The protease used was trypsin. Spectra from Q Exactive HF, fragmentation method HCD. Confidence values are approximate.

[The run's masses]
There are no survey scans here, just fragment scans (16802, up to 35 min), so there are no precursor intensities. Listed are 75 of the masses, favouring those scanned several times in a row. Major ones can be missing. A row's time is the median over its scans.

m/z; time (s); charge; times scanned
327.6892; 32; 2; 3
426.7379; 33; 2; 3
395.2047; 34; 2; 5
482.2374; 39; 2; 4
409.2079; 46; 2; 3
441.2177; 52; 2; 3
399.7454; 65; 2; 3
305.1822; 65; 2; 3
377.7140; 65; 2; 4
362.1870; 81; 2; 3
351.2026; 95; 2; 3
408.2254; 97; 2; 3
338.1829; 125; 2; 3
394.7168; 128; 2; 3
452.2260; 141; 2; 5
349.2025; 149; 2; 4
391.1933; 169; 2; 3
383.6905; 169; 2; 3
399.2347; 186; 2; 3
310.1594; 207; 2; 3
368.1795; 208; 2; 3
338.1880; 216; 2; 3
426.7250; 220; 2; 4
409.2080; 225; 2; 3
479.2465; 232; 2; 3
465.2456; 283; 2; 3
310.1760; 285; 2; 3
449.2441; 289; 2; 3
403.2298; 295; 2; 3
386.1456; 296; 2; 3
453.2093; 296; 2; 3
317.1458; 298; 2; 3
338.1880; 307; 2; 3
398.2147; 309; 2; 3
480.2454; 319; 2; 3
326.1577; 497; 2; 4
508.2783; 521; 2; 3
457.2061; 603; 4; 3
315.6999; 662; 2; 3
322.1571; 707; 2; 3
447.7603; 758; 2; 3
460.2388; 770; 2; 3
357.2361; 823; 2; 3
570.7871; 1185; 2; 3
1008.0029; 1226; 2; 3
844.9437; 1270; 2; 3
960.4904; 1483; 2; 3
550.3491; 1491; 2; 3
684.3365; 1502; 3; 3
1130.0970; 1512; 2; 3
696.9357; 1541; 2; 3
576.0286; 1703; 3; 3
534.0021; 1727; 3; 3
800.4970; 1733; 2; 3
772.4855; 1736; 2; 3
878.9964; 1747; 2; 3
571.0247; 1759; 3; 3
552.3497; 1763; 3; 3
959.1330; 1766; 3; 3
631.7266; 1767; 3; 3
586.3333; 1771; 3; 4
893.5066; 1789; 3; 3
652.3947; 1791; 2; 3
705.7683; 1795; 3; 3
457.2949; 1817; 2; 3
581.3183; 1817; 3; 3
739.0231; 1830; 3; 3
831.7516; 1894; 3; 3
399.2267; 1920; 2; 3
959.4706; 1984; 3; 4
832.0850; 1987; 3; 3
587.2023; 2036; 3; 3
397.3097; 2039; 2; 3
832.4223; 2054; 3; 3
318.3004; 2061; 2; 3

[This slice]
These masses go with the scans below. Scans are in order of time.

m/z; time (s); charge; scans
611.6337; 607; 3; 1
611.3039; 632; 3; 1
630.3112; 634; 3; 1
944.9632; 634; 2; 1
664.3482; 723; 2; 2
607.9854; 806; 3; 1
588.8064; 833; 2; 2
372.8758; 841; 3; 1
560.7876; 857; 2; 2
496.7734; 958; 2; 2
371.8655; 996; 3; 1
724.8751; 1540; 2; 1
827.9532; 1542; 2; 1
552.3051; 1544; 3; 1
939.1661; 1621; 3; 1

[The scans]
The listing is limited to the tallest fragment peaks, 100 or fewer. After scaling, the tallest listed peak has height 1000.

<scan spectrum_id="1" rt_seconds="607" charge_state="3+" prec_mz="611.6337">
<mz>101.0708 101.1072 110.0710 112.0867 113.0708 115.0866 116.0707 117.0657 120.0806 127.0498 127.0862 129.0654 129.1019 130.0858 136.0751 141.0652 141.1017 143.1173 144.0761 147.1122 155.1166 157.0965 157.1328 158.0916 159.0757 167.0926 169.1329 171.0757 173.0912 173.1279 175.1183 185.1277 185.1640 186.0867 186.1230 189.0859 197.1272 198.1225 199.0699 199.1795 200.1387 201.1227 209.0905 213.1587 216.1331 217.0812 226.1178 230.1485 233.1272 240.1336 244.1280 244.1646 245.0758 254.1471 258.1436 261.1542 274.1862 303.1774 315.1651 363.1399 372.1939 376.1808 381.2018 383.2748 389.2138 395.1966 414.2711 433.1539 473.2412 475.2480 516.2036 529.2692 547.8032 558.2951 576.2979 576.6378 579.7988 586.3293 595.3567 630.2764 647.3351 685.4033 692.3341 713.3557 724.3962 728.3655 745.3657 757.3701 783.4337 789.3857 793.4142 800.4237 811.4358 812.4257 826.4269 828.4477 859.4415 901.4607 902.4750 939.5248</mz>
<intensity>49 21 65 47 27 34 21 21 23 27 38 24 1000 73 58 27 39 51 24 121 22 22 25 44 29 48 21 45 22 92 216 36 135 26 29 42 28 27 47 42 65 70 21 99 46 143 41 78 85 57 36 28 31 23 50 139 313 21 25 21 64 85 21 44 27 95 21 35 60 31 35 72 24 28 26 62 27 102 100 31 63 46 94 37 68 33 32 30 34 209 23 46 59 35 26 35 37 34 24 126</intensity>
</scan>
Ranked matches:
  AKDEADEKDAIATVN(deam)NK: 85%
What each peak is: 129.10 [y1-H2O], 261.15 [y2], 147.11 [y1], 376.18 [y3], 130.09 [y1-NH3], 200.14 [b2], 372.19 [y7-NH3^2], 647.34 [y6], 244.13 [y2-NH3], 630.28 [b6], 475.25 [y4], 576.30 [y5], 315.17 [b3], 101.11 [immonium K]

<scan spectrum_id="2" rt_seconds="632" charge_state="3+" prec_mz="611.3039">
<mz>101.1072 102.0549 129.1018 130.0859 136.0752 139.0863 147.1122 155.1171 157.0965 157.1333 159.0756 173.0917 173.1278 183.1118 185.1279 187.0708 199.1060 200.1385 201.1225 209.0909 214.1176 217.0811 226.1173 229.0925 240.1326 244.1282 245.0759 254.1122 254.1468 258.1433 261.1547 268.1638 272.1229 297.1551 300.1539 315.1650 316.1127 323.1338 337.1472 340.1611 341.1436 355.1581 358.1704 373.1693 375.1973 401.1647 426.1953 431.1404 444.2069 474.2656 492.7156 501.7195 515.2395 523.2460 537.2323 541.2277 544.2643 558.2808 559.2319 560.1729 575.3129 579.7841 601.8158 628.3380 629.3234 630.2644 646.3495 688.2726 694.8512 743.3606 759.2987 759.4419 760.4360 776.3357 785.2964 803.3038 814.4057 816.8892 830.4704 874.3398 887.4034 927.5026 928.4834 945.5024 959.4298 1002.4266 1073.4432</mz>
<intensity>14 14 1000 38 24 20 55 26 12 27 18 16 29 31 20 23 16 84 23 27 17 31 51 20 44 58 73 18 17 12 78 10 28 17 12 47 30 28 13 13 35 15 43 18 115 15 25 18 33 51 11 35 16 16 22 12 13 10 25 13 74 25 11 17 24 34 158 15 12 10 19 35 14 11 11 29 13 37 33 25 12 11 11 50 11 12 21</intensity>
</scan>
Against scan 1, the neutral mass is about 0.99 Da lighter. Recurring here: scan 1's b2, b3, b6, y1 and y2. Shifted by that mass: scan 1's y3 to 375.20, y4 to 474.27, y5 to 575.31, y6 to 646.35.
Ranked matches:
  AKDEADEKDAIATVNNK: 99%
What each peak is: 129.10 [y1-H2O], 646.35 [y6], 375.20 [y3], 200.14 [b2], 261.15 [y2], 575.31 [y5], 244.13 [y2-NH3], 147.11 [y1], 474.27 [y4], 945.50 [y9], 315.17 [b3], 358.17 [y3-NH3], 130.09 [y1-NH3], 816.89 [y15^2], 501.72 [b9^2], 630.26 [b6], 444.21 [b4], 830.47 [y8], 183.11 [b2-NH3], 316.11 [DEA internal], 426.20 [b4-H2O], 629.32 [y6-NH3], 373.17 [KDE internal], 431.14 [DEAD internal], 297.16 [b3-H2O], 628.34 [y6-H2O], 515.24 [b5], 355.16 [KDE-H2O internal], 102.05 [immonium E], 101.11 [immonium K], 1002.43 [b9], 300.15 [DAI internal], 694.85 [y13^2], 887.40 [b8], 601.82 [y11^2], 492.72 [b9-H2O^2], 558.28 [y5-NH3]

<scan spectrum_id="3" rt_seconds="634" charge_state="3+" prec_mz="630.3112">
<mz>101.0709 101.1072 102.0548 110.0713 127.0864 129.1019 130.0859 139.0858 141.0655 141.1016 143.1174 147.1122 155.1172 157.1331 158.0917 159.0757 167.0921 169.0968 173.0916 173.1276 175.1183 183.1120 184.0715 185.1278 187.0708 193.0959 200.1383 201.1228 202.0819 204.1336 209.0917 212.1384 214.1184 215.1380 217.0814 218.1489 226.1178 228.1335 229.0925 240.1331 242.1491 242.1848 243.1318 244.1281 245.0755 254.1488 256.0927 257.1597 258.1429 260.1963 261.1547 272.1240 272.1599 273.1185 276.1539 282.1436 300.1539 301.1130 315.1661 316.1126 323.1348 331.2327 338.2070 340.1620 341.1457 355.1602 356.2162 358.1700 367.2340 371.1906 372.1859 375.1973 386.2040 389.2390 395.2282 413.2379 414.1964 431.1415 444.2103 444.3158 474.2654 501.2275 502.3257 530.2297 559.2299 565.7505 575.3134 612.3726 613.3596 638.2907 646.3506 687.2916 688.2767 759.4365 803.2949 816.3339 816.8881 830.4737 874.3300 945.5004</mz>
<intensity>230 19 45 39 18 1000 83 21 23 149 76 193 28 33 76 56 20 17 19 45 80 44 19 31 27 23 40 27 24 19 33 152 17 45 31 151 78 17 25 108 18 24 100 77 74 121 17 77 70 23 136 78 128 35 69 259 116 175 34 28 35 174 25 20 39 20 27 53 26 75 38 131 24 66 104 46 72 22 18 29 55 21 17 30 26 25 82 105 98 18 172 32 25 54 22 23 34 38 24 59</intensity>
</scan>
Relative to scan 2, this peptide measures about 57.02 Da heavier. The peaks in common include that scan's y2, y3, y4, y5, y6, y8, y9 and y15^2. Moved by the same mass, divided by the ion's charge: scan 2's b2 to 257.16, b3 to 372.19, b4 to 501.23, b6 to 687.29, b9^2 to 530.23.
Ranked matches:
  (cam)-AKDEADEKDAIATVNNK: 70%
What each peak is: 129.10 [y1-H2O], 101.07 [a1], 147.11 [y1], 646.35 [y6], 261.15 [y2], 375.20 [y3], 272.16 [ATV internal], 254.15 [ATV-H2O internal], 300.15 [DAI internal], 240.13 [b2-NH3], 130.09 [y1-NH3], 575.31 [y5], 257.16 [b2], 244.13 [y2-NH3], 371.19 [DAIA internal], 945.50 [y9], 474.27 [y4], 759.44 [y7], 358.17 [y3-NH3], 102.05 [immonium E], 830.47 [y8], 372.19 [b3], 816.89 [y15^2], 315.17 [y6-NH3^2], 687.29 [b6], 530.23 [b9^2], 316.11 [DEA internal], 565.75 [b10^2], 386.20 [ATVN internal], 816.33 [b7], 431.14 [DEAD internal], 501.23 [b4], 355.16 [b3-NH3], 101.11 [immonium K], 444.21 [KDEA internal]

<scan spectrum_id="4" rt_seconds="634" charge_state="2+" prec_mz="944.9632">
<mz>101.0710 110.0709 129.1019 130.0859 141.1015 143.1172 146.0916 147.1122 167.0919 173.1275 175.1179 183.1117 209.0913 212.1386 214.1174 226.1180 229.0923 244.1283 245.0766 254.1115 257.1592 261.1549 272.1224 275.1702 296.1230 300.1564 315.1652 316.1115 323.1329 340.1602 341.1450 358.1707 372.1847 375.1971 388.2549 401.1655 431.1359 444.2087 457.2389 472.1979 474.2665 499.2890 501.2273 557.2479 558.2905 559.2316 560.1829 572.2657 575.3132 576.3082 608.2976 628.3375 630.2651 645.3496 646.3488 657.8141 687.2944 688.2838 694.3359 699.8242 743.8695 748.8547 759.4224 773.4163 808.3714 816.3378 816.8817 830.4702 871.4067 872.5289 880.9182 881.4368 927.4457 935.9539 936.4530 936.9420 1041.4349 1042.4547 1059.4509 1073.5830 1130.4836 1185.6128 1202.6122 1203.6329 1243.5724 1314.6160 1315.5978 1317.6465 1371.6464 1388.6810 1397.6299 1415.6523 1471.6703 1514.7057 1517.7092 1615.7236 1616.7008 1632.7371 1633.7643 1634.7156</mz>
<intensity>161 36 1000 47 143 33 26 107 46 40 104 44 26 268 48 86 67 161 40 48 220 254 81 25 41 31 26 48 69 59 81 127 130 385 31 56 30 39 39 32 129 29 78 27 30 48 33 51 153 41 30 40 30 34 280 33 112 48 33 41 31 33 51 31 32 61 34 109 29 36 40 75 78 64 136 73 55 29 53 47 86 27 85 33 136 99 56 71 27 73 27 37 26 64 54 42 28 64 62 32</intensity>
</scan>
Compared with scan 2, the neutral mass is about 57.02 Da heavier. The peaks in common include scan 2's y1, y2, y3, y4, y5, y6, y8 and y15^2. Shifted by that mass: scan 2's b2 to 257.16, b3 to 372.18, b4 to 501.23, b5 to 572.27, b6 to 687.29.
Ranked matches:
  (cam)-AKDEADEKDAIATVNNK: 70%
What each peak is: 129.10 [y1-H2O], 375.20 [y3], 646.35 [y6], 261.15 [y2], 257.16 [b2], 101.07 [a1], 244.13 [y2-NH3], 575.31 [y5], 936.45 [parent-NH3^2], 1243.57 [b11], 372.18 [b3], 474.27 [y4], 358.17 [y3-NH3], 687.29 [b6], 830.47 [y8], 147.11 [y1], 1314.62 [b12], 1130.48 [b10], 1202.61 [y11], 501.23 [b4], 1388.68 [y13], 1317.65 [y12], 229.09 [NN internal], 935.95 [parent-H2O^2], 1514.71 [b14], 1632.74 [y15], 816.34 [b7], 1041.43 [b9-H2O], 1517.71 [y14], 1059.45 [b9], 572.27 [b5], 759.42 [y7], 316.11 [DEA internal], 214.12 [VN internal], 1073.58 [y10], 130.09 [y1-NH3], 1615.72 [y15-NH3], 699.82 [b13-NH3^2], 245.08 [DE internal], 628.34 [y6-H2O], 880.92 [y16^2], 457.24 [y4-NH3], 444.21 [KDEA internal], 1415.65 [b13], 816.88 [y15^2], 748.85 [b14-H2O^2], 657.81 [b12^2], 808.37 [y15-NH3^2], 431.14 [DEAD internal], 558.29 [y5-NH3], 1185.61 [y11-NH3], 1397.63 [b13-H2O], 1371.65 [y13-NH3], 315.17 [KDA internal]

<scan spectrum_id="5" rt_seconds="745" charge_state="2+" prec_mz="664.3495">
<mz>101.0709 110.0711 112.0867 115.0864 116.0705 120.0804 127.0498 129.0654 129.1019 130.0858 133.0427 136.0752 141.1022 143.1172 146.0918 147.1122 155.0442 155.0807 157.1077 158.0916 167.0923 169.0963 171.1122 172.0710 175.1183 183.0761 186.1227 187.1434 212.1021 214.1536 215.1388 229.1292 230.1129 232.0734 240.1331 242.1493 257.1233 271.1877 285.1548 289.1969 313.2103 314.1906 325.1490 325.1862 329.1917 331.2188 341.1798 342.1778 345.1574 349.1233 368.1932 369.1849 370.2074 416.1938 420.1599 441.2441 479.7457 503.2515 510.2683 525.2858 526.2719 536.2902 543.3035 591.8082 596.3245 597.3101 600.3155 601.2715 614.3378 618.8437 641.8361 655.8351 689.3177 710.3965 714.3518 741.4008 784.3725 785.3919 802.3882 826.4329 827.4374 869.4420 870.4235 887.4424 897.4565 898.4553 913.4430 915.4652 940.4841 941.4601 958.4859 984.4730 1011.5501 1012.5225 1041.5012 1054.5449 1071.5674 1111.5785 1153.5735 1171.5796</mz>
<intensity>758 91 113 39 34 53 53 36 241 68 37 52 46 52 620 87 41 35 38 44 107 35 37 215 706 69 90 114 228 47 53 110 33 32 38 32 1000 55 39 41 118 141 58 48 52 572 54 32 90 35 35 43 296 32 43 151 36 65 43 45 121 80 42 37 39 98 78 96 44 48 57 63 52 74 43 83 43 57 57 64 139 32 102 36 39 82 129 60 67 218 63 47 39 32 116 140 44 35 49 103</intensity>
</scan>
Ranked matches:
  (cam)-AQIAC(cam)LAPDRR: 90%
What each peak is: 257.12 [b2], 101.07 [a1], 175.12 [y1], 331.22 [y2], 370.21 [b3], 941.46 [y8-NH3], 441.24 [b4], 314.19 [y2-NH3], 1054.54 [y9-NH3], 526.27 [y4-NH3], 313.21 [y2-H2O], 112.09 [immonium R-NH3], 229.13 [a2], 870.42 [y7-NH3], 597.31 [y5-NH3], 601.27 [b5], 345.16 [IAC(cam) internal], 536.29 [y9^2], 600.32 [y10^2], 710.40 [y6-NH3], 655.84 [parent-NH3^2], 958.49 [y8], 785.39 [b7], 1153.57 [b10], 214.15 [QI-CO internal], 141.10 [AP-CO internal], 525.29 [y4-H2O], 158.09 [y1-NH3], 1071.57 [y9], 614.34 [y5], 714.35 [b6], 369.18 [PDR internal], 596.32 [y5-H2O], 157.11 [y1-H2O], 591.81 [y10-NH3^2], 133.04 [immonium C(cam)], 887.44 [y7], 129.07 [b1], 479.75 [y8^2], 169.10 [AP internal], 232.07 [AC(cam) internal], 242.15 [QI internal], 869.44 [y7-H2O], 416.19 [AC(cam)LA internal]

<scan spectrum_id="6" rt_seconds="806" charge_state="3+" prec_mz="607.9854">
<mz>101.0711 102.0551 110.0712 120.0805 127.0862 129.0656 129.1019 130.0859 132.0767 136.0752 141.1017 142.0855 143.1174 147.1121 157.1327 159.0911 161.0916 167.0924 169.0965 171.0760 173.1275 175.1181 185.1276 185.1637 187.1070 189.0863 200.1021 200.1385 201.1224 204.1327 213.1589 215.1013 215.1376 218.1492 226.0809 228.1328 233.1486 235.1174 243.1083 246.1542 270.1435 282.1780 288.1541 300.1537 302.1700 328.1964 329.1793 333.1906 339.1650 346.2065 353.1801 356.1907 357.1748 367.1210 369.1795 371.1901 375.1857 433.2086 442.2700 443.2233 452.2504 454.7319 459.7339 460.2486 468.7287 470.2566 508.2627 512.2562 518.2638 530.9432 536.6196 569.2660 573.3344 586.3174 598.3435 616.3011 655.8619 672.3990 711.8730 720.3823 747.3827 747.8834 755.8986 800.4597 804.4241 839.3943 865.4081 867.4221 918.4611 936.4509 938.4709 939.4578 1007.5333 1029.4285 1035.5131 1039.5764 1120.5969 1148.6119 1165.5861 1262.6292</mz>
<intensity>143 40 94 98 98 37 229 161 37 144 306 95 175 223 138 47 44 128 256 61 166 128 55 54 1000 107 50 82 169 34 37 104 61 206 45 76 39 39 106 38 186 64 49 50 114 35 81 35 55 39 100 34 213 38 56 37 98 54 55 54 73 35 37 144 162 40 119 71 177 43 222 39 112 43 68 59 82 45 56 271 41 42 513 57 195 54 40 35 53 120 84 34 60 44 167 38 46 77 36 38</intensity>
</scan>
Ranked matches:
  DVPAEDRPAAGAVINQAK: 99%
What each peak is: 187.11 [a2], 755.90 [y15^2], 720.38 [y14^2], 129.10 [y1-H2O], 147.11 [y1], 536.62 [y16^3], 218.15 [y2], 804.42 [y16^2], 201.12 [y2-NH3], 130.09 [y1-NH3], 460.25 [y4], 101.07 [immonium Q], 573.33 [y5], 215.10 [b2], 200.14 [y2-H2O], 655.86 [y13^2], 329.18 [y3-NH3], 228.13 [GAV internal], 598.34 [y12^2], 616.30 [b13-H2O^2], 800.46 [y8], 711.87 [y14-NH3^2], 443.22 [y4-NH3], 200.10 [AAG internal], 672.40 [y6], 747.88 [y15-NH3^2 isotope], 747.38 [y15-NH3^2], 102.06 [immonium E], 569.27 [PAEDR internal], 346.21 [y3], 1039.58 [y11], 328.20 [y3-H2O], 356.19 [INQ internal]

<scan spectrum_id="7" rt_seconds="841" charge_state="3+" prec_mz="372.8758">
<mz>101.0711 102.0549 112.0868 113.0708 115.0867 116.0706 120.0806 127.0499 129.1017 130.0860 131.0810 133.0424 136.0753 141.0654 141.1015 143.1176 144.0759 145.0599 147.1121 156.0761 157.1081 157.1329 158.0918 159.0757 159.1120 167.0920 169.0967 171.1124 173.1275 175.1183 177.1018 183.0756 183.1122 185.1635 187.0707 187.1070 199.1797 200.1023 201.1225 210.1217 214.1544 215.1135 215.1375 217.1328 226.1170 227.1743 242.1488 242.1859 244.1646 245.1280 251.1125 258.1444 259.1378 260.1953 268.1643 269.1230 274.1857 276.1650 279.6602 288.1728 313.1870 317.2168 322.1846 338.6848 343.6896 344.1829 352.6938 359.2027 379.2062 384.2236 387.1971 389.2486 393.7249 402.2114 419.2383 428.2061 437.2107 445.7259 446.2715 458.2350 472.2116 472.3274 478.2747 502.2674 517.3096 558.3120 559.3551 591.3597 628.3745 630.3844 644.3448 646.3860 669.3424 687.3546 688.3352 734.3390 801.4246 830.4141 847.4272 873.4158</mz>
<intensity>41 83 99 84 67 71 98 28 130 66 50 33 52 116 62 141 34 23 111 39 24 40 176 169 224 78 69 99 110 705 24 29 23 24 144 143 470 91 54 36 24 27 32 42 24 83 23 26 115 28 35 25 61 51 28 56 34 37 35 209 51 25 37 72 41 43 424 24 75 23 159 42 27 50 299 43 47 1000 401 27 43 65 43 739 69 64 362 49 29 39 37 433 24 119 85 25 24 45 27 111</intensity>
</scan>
Ranked matches:
  LLGEERPFR: 99%
What each peak is: 445.73 [y7^2], 502.27 [y8^2], 175.12 [y1], 199.18 [a2], 352.69 [y5^2], 419.24 [y3], 288.17 [y4^2], 158.09 [y1-NH3], 159.08 [GE-CO internal], 187.07 [GE internal], 143.12 [LG-CO internal], 687.35 [y5-NH3], 873.42 [y7-NH3], 171.11 [LG internal], 112.09 [immonium R-NH3], 120.08 [immonium F], 227.17 [b2], 102.05 [immonium E], 558.31 [y4-NH3], 402.21 [y3-NH3], 437.21 [y7-NH3^2], 472.21 [GEER internal], 344.18 [y5-NH3^2], 217.13 [PF-CO internal], 343.69 [y5-H2O^2], 322.18 [y2], 210.12 [y3^2], 279.66 [y4-NH3^2], 245.13 [PF internal], 157.11 [y1-H2O]

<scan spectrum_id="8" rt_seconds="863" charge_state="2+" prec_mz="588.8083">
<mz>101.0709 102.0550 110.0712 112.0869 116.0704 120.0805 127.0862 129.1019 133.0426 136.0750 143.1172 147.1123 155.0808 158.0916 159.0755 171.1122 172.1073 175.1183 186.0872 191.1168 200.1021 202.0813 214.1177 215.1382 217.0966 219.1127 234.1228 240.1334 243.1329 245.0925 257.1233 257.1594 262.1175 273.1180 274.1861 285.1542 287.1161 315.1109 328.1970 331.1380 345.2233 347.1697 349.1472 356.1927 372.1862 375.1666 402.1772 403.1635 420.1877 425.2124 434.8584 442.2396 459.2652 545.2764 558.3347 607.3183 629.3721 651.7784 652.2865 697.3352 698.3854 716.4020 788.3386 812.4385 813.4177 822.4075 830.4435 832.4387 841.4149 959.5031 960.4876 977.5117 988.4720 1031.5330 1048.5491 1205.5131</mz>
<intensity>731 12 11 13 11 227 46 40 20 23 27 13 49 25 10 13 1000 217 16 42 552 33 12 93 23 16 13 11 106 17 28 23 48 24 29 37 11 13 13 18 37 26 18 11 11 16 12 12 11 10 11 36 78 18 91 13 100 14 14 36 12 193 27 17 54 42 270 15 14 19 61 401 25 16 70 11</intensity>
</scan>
Ranked matches:
  (cam)-AAFNSAVNAVR: 85%
What each peak is: 172.11 [a2], 101.07 [a1], 200.10 [b2], 977.51 [y9], 830.44 [y8], 120.08 [immonium F], 175.12 [y1], 716.40 [y7], 629.37 [y6], 558.33 [y5], 459.27 [y4], 1048.55 [y10], 960.49 [y9-NH3], 813.42 [y8-NH3], 262.12 [FN internal], 191.12 [AF-CO internal], 285.15 [AVN internal], 345.22 [y3], 442.24 [y4-NH3], 202.08 [NS internal], 274.19 [y2], 143.12 [AV-CO internal], 347.17 [b3], 158.09 [y1-NH3], 273.12 [NSA internal], 257.16 [y2-NH3], 959.50 [y9-H2O], 349.15 [FNS internal], 331.14 [FNS-H2O internal], 812.44 [y8-H2O], 219.11 [AF internal], 186.09 [NA internal], 234.12 [FN-CO internal], 328.20 [y3-NH3], 112.09 [immonium R-NH3], 171.11 [AV internal], 214.12 [VN internal], 698.39 [y7-H2O], 372.19 [NSAV internal], 356.19 [AVNA internal], 420.19 [AFNS internal], 159.08 [SA internal]

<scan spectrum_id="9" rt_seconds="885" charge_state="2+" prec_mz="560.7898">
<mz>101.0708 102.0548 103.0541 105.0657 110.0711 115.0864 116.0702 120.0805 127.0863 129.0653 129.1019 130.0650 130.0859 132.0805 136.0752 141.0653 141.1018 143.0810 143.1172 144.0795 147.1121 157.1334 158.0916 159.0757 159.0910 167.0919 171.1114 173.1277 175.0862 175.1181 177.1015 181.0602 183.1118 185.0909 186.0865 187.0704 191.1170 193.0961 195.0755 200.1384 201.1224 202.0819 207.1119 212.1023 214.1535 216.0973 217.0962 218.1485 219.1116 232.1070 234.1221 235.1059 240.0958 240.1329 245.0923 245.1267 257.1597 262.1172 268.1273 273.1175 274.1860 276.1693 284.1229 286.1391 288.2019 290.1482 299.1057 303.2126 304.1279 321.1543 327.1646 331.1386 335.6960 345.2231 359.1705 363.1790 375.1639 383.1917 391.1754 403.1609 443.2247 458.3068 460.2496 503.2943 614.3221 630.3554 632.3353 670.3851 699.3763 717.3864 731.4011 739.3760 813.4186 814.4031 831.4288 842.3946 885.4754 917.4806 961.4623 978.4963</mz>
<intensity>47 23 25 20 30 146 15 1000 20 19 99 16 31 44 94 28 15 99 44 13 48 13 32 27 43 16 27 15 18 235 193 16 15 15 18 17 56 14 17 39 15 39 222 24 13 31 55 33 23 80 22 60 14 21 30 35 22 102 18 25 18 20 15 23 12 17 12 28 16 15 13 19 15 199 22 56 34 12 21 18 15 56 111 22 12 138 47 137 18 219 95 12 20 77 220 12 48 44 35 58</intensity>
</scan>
Against scan 8, this peptide measures about 56.04 Da lighter. The peaks in common include that scan's y1, y2 and y3.
Ranked matches:
  AAFNSAVN(deam)AVR: 99%
What each peak is: 120.08 [immonium F], 175.12 [y1], 831.43 [y8], 717.39 [y7], 345.22 [y3], 115.09 [a2], 630.36 [y6], 460.25 [y4], 262.12 [FN internal], 143.08 [b2], 814.40 [y8-NH3], 978.50 [y9], 191.12 [AF-CO internal], 143.12 [AV-CO internal], 202.08 [NS internal], 961.46 [y9-NH3], 158.09 [y1-NH3], 141.07 [SA-H2O internal], 171.11 [AV internal], 159.08 [SA internal], 273.12 [NSA internal], 286.14 [AVN(deam) internal], 219.11 [AF internal], 257.16 [y2-NH3], 234.12 [FN-CO internal], 813.42 [y8-H2O], 699.38 [y7-H2O], 274.19 [y2], 187.07 [N(deam)A internal], 290.15 [b3], 443.22 [y4-NH3]

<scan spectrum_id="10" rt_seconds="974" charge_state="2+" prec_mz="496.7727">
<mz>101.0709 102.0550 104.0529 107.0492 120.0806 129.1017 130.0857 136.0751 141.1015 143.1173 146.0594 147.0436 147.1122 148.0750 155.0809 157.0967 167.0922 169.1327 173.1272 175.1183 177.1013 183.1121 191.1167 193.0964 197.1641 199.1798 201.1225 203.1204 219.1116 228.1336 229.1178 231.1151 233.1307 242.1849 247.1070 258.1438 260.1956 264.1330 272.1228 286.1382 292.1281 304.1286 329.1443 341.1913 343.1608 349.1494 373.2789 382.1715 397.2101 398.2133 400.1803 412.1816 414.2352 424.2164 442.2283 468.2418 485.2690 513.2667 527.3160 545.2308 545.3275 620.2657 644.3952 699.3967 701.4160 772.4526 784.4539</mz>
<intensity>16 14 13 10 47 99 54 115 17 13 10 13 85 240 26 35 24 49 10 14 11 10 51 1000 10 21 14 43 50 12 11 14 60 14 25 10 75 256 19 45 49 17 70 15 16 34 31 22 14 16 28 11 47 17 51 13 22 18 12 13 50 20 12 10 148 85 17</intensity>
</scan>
Ranked matches:
  (cam)-YAGVGDIIK: 85%
What each peak is: 193.10 [a1], 264.13 [a2], 701.42 [y7], 136.08 [immonium Y], 129.10 [y1-H2O], 147.11 [y1], 772.45 [y8], 260.20 [y2], 329.14 [GVGD internal], 130.09 [y1-NH3], 545.33 [y5], 292.13 [b2], 286.14 [GDI internal], 157.10 [GV internal], 349.15 [b3], 373.28 [y3], 620.27 [b6], 272.12 [VGD internal], 201.12 [DI-CO internal], 242.18 [y2-H2O], 527.32 [y5-H2O], 644.40 [y6], 228.13 [AGV internal], 229.12 [DI internal]

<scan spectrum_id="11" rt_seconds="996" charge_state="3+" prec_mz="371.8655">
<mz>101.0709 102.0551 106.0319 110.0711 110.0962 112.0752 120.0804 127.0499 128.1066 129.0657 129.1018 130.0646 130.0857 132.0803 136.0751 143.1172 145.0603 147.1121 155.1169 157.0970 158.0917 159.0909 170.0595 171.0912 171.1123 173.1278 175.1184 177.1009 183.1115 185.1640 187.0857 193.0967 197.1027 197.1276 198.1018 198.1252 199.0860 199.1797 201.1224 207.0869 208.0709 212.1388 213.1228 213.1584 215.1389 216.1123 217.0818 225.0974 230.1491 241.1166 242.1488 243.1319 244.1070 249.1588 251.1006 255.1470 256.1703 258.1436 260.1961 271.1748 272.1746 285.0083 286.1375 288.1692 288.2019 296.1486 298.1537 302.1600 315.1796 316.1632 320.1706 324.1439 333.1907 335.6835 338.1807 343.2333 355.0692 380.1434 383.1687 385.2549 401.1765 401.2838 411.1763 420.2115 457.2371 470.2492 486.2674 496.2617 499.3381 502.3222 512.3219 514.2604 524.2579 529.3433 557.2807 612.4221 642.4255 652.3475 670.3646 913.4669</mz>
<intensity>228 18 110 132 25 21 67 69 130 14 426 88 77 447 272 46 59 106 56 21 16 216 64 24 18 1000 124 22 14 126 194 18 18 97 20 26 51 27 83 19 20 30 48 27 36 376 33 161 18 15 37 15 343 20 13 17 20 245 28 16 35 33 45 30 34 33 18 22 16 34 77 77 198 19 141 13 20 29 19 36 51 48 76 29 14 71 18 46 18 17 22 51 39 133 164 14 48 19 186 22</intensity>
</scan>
Ranked matches:
  TVGWISHWK: 99%
What each peak is: 173.13 [a2], 129.10 [y1-H2O], 258.14 [b3], 159.09 [immonium W], 333.19 [y2], 670.36 [y5], 557.28 [y4], 338.18 [y8^3], 110.07 [immonium H], 147.11 [y1], 201.12 [b2], 130.09 [y1-NH3], 411.18 [SHW internal], 470.25 [y3], 524.26 [WISH internal], 316.16 [y2-NH3], 420.21 [y6-NH3^2], 913.47 [y7], 335.68 [y5^2], 652.35 [y5-H2O], 230.15 [a3], 315.18 [y2-H2O], 457.24 [y7^2], 183.11 [b2-H2O]

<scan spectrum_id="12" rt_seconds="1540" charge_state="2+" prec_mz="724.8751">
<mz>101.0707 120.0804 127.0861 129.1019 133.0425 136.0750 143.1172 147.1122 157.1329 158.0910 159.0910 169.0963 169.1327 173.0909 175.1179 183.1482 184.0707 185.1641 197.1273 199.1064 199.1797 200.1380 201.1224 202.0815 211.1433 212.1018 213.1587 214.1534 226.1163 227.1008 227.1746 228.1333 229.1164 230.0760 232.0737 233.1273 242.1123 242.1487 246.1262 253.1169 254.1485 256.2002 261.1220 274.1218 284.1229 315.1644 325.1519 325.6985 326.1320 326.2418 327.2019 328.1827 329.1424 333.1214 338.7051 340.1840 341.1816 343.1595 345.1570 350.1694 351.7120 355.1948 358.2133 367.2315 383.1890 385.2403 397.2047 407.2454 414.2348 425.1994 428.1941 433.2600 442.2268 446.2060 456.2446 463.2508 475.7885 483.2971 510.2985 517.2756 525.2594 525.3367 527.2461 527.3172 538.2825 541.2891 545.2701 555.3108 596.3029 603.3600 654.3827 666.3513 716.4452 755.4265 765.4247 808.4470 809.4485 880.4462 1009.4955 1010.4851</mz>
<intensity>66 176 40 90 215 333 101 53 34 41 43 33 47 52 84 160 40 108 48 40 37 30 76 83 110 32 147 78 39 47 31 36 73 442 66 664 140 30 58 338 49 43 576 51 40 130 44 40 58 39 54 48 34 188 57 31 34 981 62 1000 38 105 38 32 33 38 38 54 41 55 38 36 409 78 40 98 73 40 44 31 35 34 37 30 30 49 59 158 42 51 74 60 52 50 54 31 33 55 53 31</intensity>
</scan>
Ranked matches:
  NDLVLVTAC(cam)LPYA: 99%
What each peak is: 350.17 [y3], 343.16 [b3], 233.13 [PY-CO internal], 261.12 [PY internal], 230.08 [b2], 442.23 [b4], 253.12 [y2], 136.08 [immonium Y], 133.04 [immonium C(cam)], 333.12 [TAC(cam) internal], 183.15 [LP-CO internal], 555.31 [b5], 213.16 [LV internal], 315.16 [a3], 211.14 [LP internal], 185.16 [LV-CO internal], 463.25 [y4], 202.08 [a2], 446.21 [TAC(cam)L internal], 201.12 [VT internal], 654.38 [b6], 229.12 [DL internal], 232.07 [AC(cam) internal], 345.16 [AC(cam)L internal], 246.13 [C(cam)L-CO internal], 326.13 [b3-NH3], 425.20 [b4-NH3], 173.09 [TA internal], 274.12 [C(cam)L internal], 755.43 [b7], 328.18 [DLV internal], 325.15 [b3-H2O], 414.23 [a4], 326.24 [LVL internal], 385.24 [LVTA internal], 808.45 [b8-H2O], 527.32 [a5], 538.28 [b5-NH3]

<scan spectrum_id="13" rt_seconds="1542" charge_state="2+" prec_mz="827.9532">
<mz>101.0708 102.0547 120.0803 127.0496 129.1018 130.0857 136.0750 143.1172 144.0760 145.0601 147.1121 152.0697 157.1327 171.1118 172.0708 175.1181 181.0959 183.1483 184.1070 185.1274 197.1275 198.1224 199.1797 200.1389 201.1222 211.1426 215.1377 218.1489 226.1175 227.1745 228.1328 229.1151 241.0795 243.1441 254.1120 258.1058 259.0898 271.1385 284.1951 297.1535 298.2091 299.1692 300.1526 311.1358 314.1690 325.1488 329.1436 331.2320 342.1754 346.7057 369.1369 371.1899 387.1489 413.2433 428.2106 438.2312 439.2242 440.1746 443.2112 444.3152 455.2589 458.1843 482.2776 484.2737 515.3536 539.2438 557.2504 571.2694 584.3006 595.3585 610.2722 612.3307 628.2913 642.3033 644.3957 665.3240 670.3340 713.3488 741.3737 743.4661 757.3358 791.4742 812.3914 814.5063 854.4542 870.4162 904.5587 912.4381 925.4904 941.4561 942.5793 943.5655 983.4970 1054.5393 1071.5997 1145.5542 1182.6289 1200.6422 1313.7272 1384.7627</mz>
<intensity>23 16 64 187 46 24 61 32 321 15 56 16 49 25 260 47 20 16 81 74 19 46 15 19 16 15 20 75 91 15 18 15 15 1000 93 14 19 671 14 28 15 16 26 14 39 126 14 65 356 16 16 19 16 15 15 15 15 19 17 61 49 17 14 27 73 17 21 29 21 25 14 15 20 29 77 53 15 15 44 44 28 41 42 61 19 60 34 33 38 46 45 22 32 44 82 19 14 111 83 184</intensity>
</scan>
Ranked matches:
  (cam)-NVALEEQAVEALLAK: 85%
What each peak is: 243.14 [a2], 271.14 [b2], 342.18 [b3], 144.08 [a1], 172.07 [b1], 1384.76 [y13], 325.15 [b3-NH3], 1200.64 [y11], 254.11 [b2-NH3], 1313.73 [y12], 1071.60 [y10], 644.40 [y6], 218.15 [y2], 185.13 [AL internal], 515.35 [y5], 331.23 [y3], 444.32 [y4], 814.51 [y8], 147.11 [y1], 455.26 [b4], 157.13 [AL-CO internal], 129.10 [y1-H2O], 743.47 [y7], 314.17 [ALE internal], 912.44 [b8], 143.12 [VA-CO internal], 300.15 [AVE internal], 171.11 [VA internal], 130.09 [y1-NH3], 101.07 [immonium Q], 584.30 [b5], 200.14 [y2-H2O], 259.09 [EE internal], 371.19 [AVEA internal], 458.18 [EEQA internal], 443.21 [ALEE internal], 387.15 [EEQ internal], 369.14 [EEQ-H2O internal], 299.17 [QAV internal], 201.12 [y2-NH3], 102.05 [immonium E], 298.21 [ALL internal], 241.08 [EE-H2O internal], 229.12 [VE internal], 438.23 [b4-NH3], 199.18 [LL-CO internal], 713.35 [b6], 227.17 [LL internal], 428.21 [EQAV internal], 258.11 [EQ internal], 311.14 [EQA-H2O internal], 284.20 [VAL internal], 1182.63 [y11-H2O], 329.14 [EQA internal]

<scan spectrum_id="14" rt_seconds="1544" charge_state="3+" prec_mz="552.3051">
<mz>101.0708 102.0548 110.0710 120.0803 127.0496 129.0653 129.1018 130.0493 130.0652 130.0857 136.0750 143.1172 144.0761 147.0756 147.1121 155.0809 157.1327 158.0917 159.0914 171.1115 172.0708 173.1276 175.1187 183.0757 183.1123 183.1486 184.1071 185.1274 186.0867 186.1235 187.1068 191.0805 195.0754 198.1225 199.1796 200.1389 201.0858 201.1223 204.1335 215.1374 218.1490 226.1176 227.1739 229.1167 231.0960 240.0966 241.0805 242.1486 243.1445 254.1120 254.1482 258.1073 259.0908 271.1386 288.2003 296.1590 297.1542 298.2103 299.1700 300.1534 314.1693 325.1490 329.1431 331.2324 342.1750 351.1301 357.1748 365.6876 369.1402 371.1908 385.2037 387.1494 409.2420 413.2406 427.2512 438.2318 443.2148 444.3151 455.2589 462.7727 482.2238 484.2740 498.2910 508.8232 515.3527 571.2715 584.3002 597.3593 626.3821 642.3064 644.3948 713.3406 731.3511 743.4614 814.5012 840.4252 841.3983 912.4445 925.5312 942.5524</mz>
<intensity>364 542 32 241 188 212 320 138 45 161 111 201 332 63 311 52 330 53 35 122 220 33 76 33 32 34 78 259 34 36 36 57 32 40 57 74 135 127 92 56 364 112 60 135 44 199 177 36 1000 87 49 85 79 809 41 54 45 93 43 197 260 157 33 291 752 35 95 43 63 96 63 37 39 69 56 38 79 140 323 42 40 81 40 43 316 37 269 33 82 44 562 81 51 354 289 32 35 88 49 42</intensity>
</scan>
Same neutral mass as scan 13, in a different charge state and at about the same time. Shared peaks include that scan's y1, y2, y3, y4, y5, y6, y7 and y8.
Ranked matches:
  (cam)-NVALEEQAVEALLAK: 85%
What each peak is: 243.14 [a2], 271.14 [b2], 342.18 [b3], 644.39 [y6], 102.05 [immonium E], 101.07 [immonium Q], 218.15 [y2], 743.46 [y7], 144.08 [a1], 157.13 [AL-CO internal], 455.26 [b4], 129.10 [y1-H2O], 515.35 [y5], 147.11 [y1], 331.23 [y3], 814.50 [y8], 584.30 [b5], 314.17 [ALE internal], 185.13 [AL internal], 172.07 [b1], 143.12 [VA-CO internal], 240.10 [EQ-H2O internal], 300.15 [AVE internal], 241.08 [EE-H2O internal], 130.09 [y1-NH3], 325.15 [b3-NH3], 444.32 [y4], 201.09 [EA internal], 229.12 [VE internal], 201.12 [y2-NH3], 171.11 [VA internal], 371.19 [AVEA internal], 298.21 [ALL internal], 912.44 [b8], 254.11 [b2-NH3], 258.11 [EQ internal], 626.38 [y6-H2O], 713.34 [b6], 259.09 [EE internal], 443.21 [ALEE internal], 200.14 [y2-H2O], 413.24 [VALE internal], 369.14 [EEQ-H2O internal], 227.17 [LL internal], 199.18 [LL-CO internal], 427.25 [EALL internal], 296.16 [ALE-H2O internal], 925.53 [y9-NH3], 231.10 [EE-CO internal], 299.17 [QAV internal], 942.55 [y9], 462.77 [y9-H2O^2], 438.23 [b4-NH3], 387.15 [EEQ internal], 841.40 [b7], 329.14 [EQA internal], 183.08 [EA-H2O internal]

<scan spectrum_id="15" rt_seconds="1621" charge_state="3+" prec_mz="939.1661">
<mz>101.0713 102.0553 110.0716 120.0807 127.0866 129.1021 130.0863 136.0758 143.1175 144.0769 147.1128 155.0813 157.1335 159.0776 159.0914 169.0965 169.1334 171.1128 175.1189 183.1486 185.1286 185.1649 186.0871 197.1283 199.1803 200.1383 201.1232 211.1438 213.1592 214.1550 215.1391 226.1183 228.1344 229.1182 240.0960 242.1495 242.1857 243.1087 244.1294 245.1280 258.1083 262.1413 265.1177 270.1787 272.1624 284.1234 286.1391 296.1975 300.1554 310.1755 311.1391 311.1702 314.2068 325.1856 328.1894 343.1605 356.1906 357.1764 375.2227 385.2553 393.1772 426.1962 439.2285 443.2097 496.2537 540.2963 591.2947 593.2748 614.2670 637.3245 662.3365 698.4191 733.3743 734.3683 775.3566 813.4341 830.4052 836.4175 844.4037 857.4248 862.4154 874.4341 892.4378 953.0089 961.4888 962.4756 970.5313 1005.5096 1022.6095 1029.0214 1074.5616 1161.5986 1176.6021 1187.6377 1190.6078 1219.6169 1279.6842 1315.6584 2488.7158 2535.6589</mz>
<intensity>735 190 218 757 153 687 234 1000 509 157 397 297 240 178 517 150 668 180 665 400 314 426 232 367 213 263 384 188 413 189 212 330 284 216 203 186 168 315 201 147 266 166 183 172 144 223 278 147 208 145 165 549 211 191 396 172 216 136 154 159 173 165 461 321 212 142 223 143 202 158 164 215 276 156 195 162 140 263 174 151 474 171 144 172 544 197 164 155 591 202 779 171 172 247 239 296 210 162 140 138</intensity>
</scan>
Ranked matches:
  LVTYQTDALGQPVNQILVEAATDIDK: 90%
What each peak is: 136.08 [immonium Y], 1074.56 [y10], 101.07 [immonium Q], 129.10 [y1-H2O], 311.17 [PVN internal], 961.49 [y9], 862.42 [y8], 439.23 [QPVN internal], 185.16 [a2], 213.16 [b2], 147.11 [y1], 733.37 [y7], 1187.64 [y11], 1190.61 [b11], 130.09 [y1-NH3], 591.29 [y5], 356.19 [NQI internal], 314.21 [b3], 300.16 [DAL internal], 244.13 [y2-H2O], 325.19 [QPV internal], 102.06 [immonium E], 242.15 [ALG internal], 844.40 [y8-H2O], 393.18 [TYQ internal], 874.43 [b8-H2O], 1161.60 [y22-NH3^2], 262.14 [y2], 662.34 [y6], 813.43 [y15^2], 1005.51 [b9], 375.22 [y3], 296.20 [b3-H2O], 892.44 [b8], 357.18 [DALG internal]

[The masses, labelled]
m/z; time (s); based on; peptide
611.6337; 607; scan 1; AKDEADEKDAIATVN(deam)NK
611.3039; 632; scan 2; AKDEADEKDAIATVNNK
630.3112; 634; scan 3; (cam)-AKDEADEKDAIATVNNK (uncertain)
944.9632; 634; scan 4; (cam)-AKDEADEKDAIATVNNK (uncertain)
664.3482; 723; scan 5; (cam)-AQIAC(cam)LAPDRR
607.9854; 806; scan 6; DVPAEDRPAAGAVINQAK
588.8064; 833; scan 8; (cam)-AAFNSAVNAVR
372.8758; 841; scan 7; LLGEERPFR
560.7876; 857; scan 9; AAFNSAVN(deam)AVR
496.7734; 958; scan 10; (cam)-YAGVGDIIK
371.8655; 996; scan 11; TVGWISHWK
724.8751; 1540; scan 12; NDLVLVTAC(cam)LPYA
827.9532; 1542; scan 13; (cam)-NVALEEQAVEALLAK
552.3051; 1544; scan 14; (cam)-NVALEEQAVEALLAK
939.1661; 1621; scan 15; LVTYQTDALGQPVNQILVEAATDIDK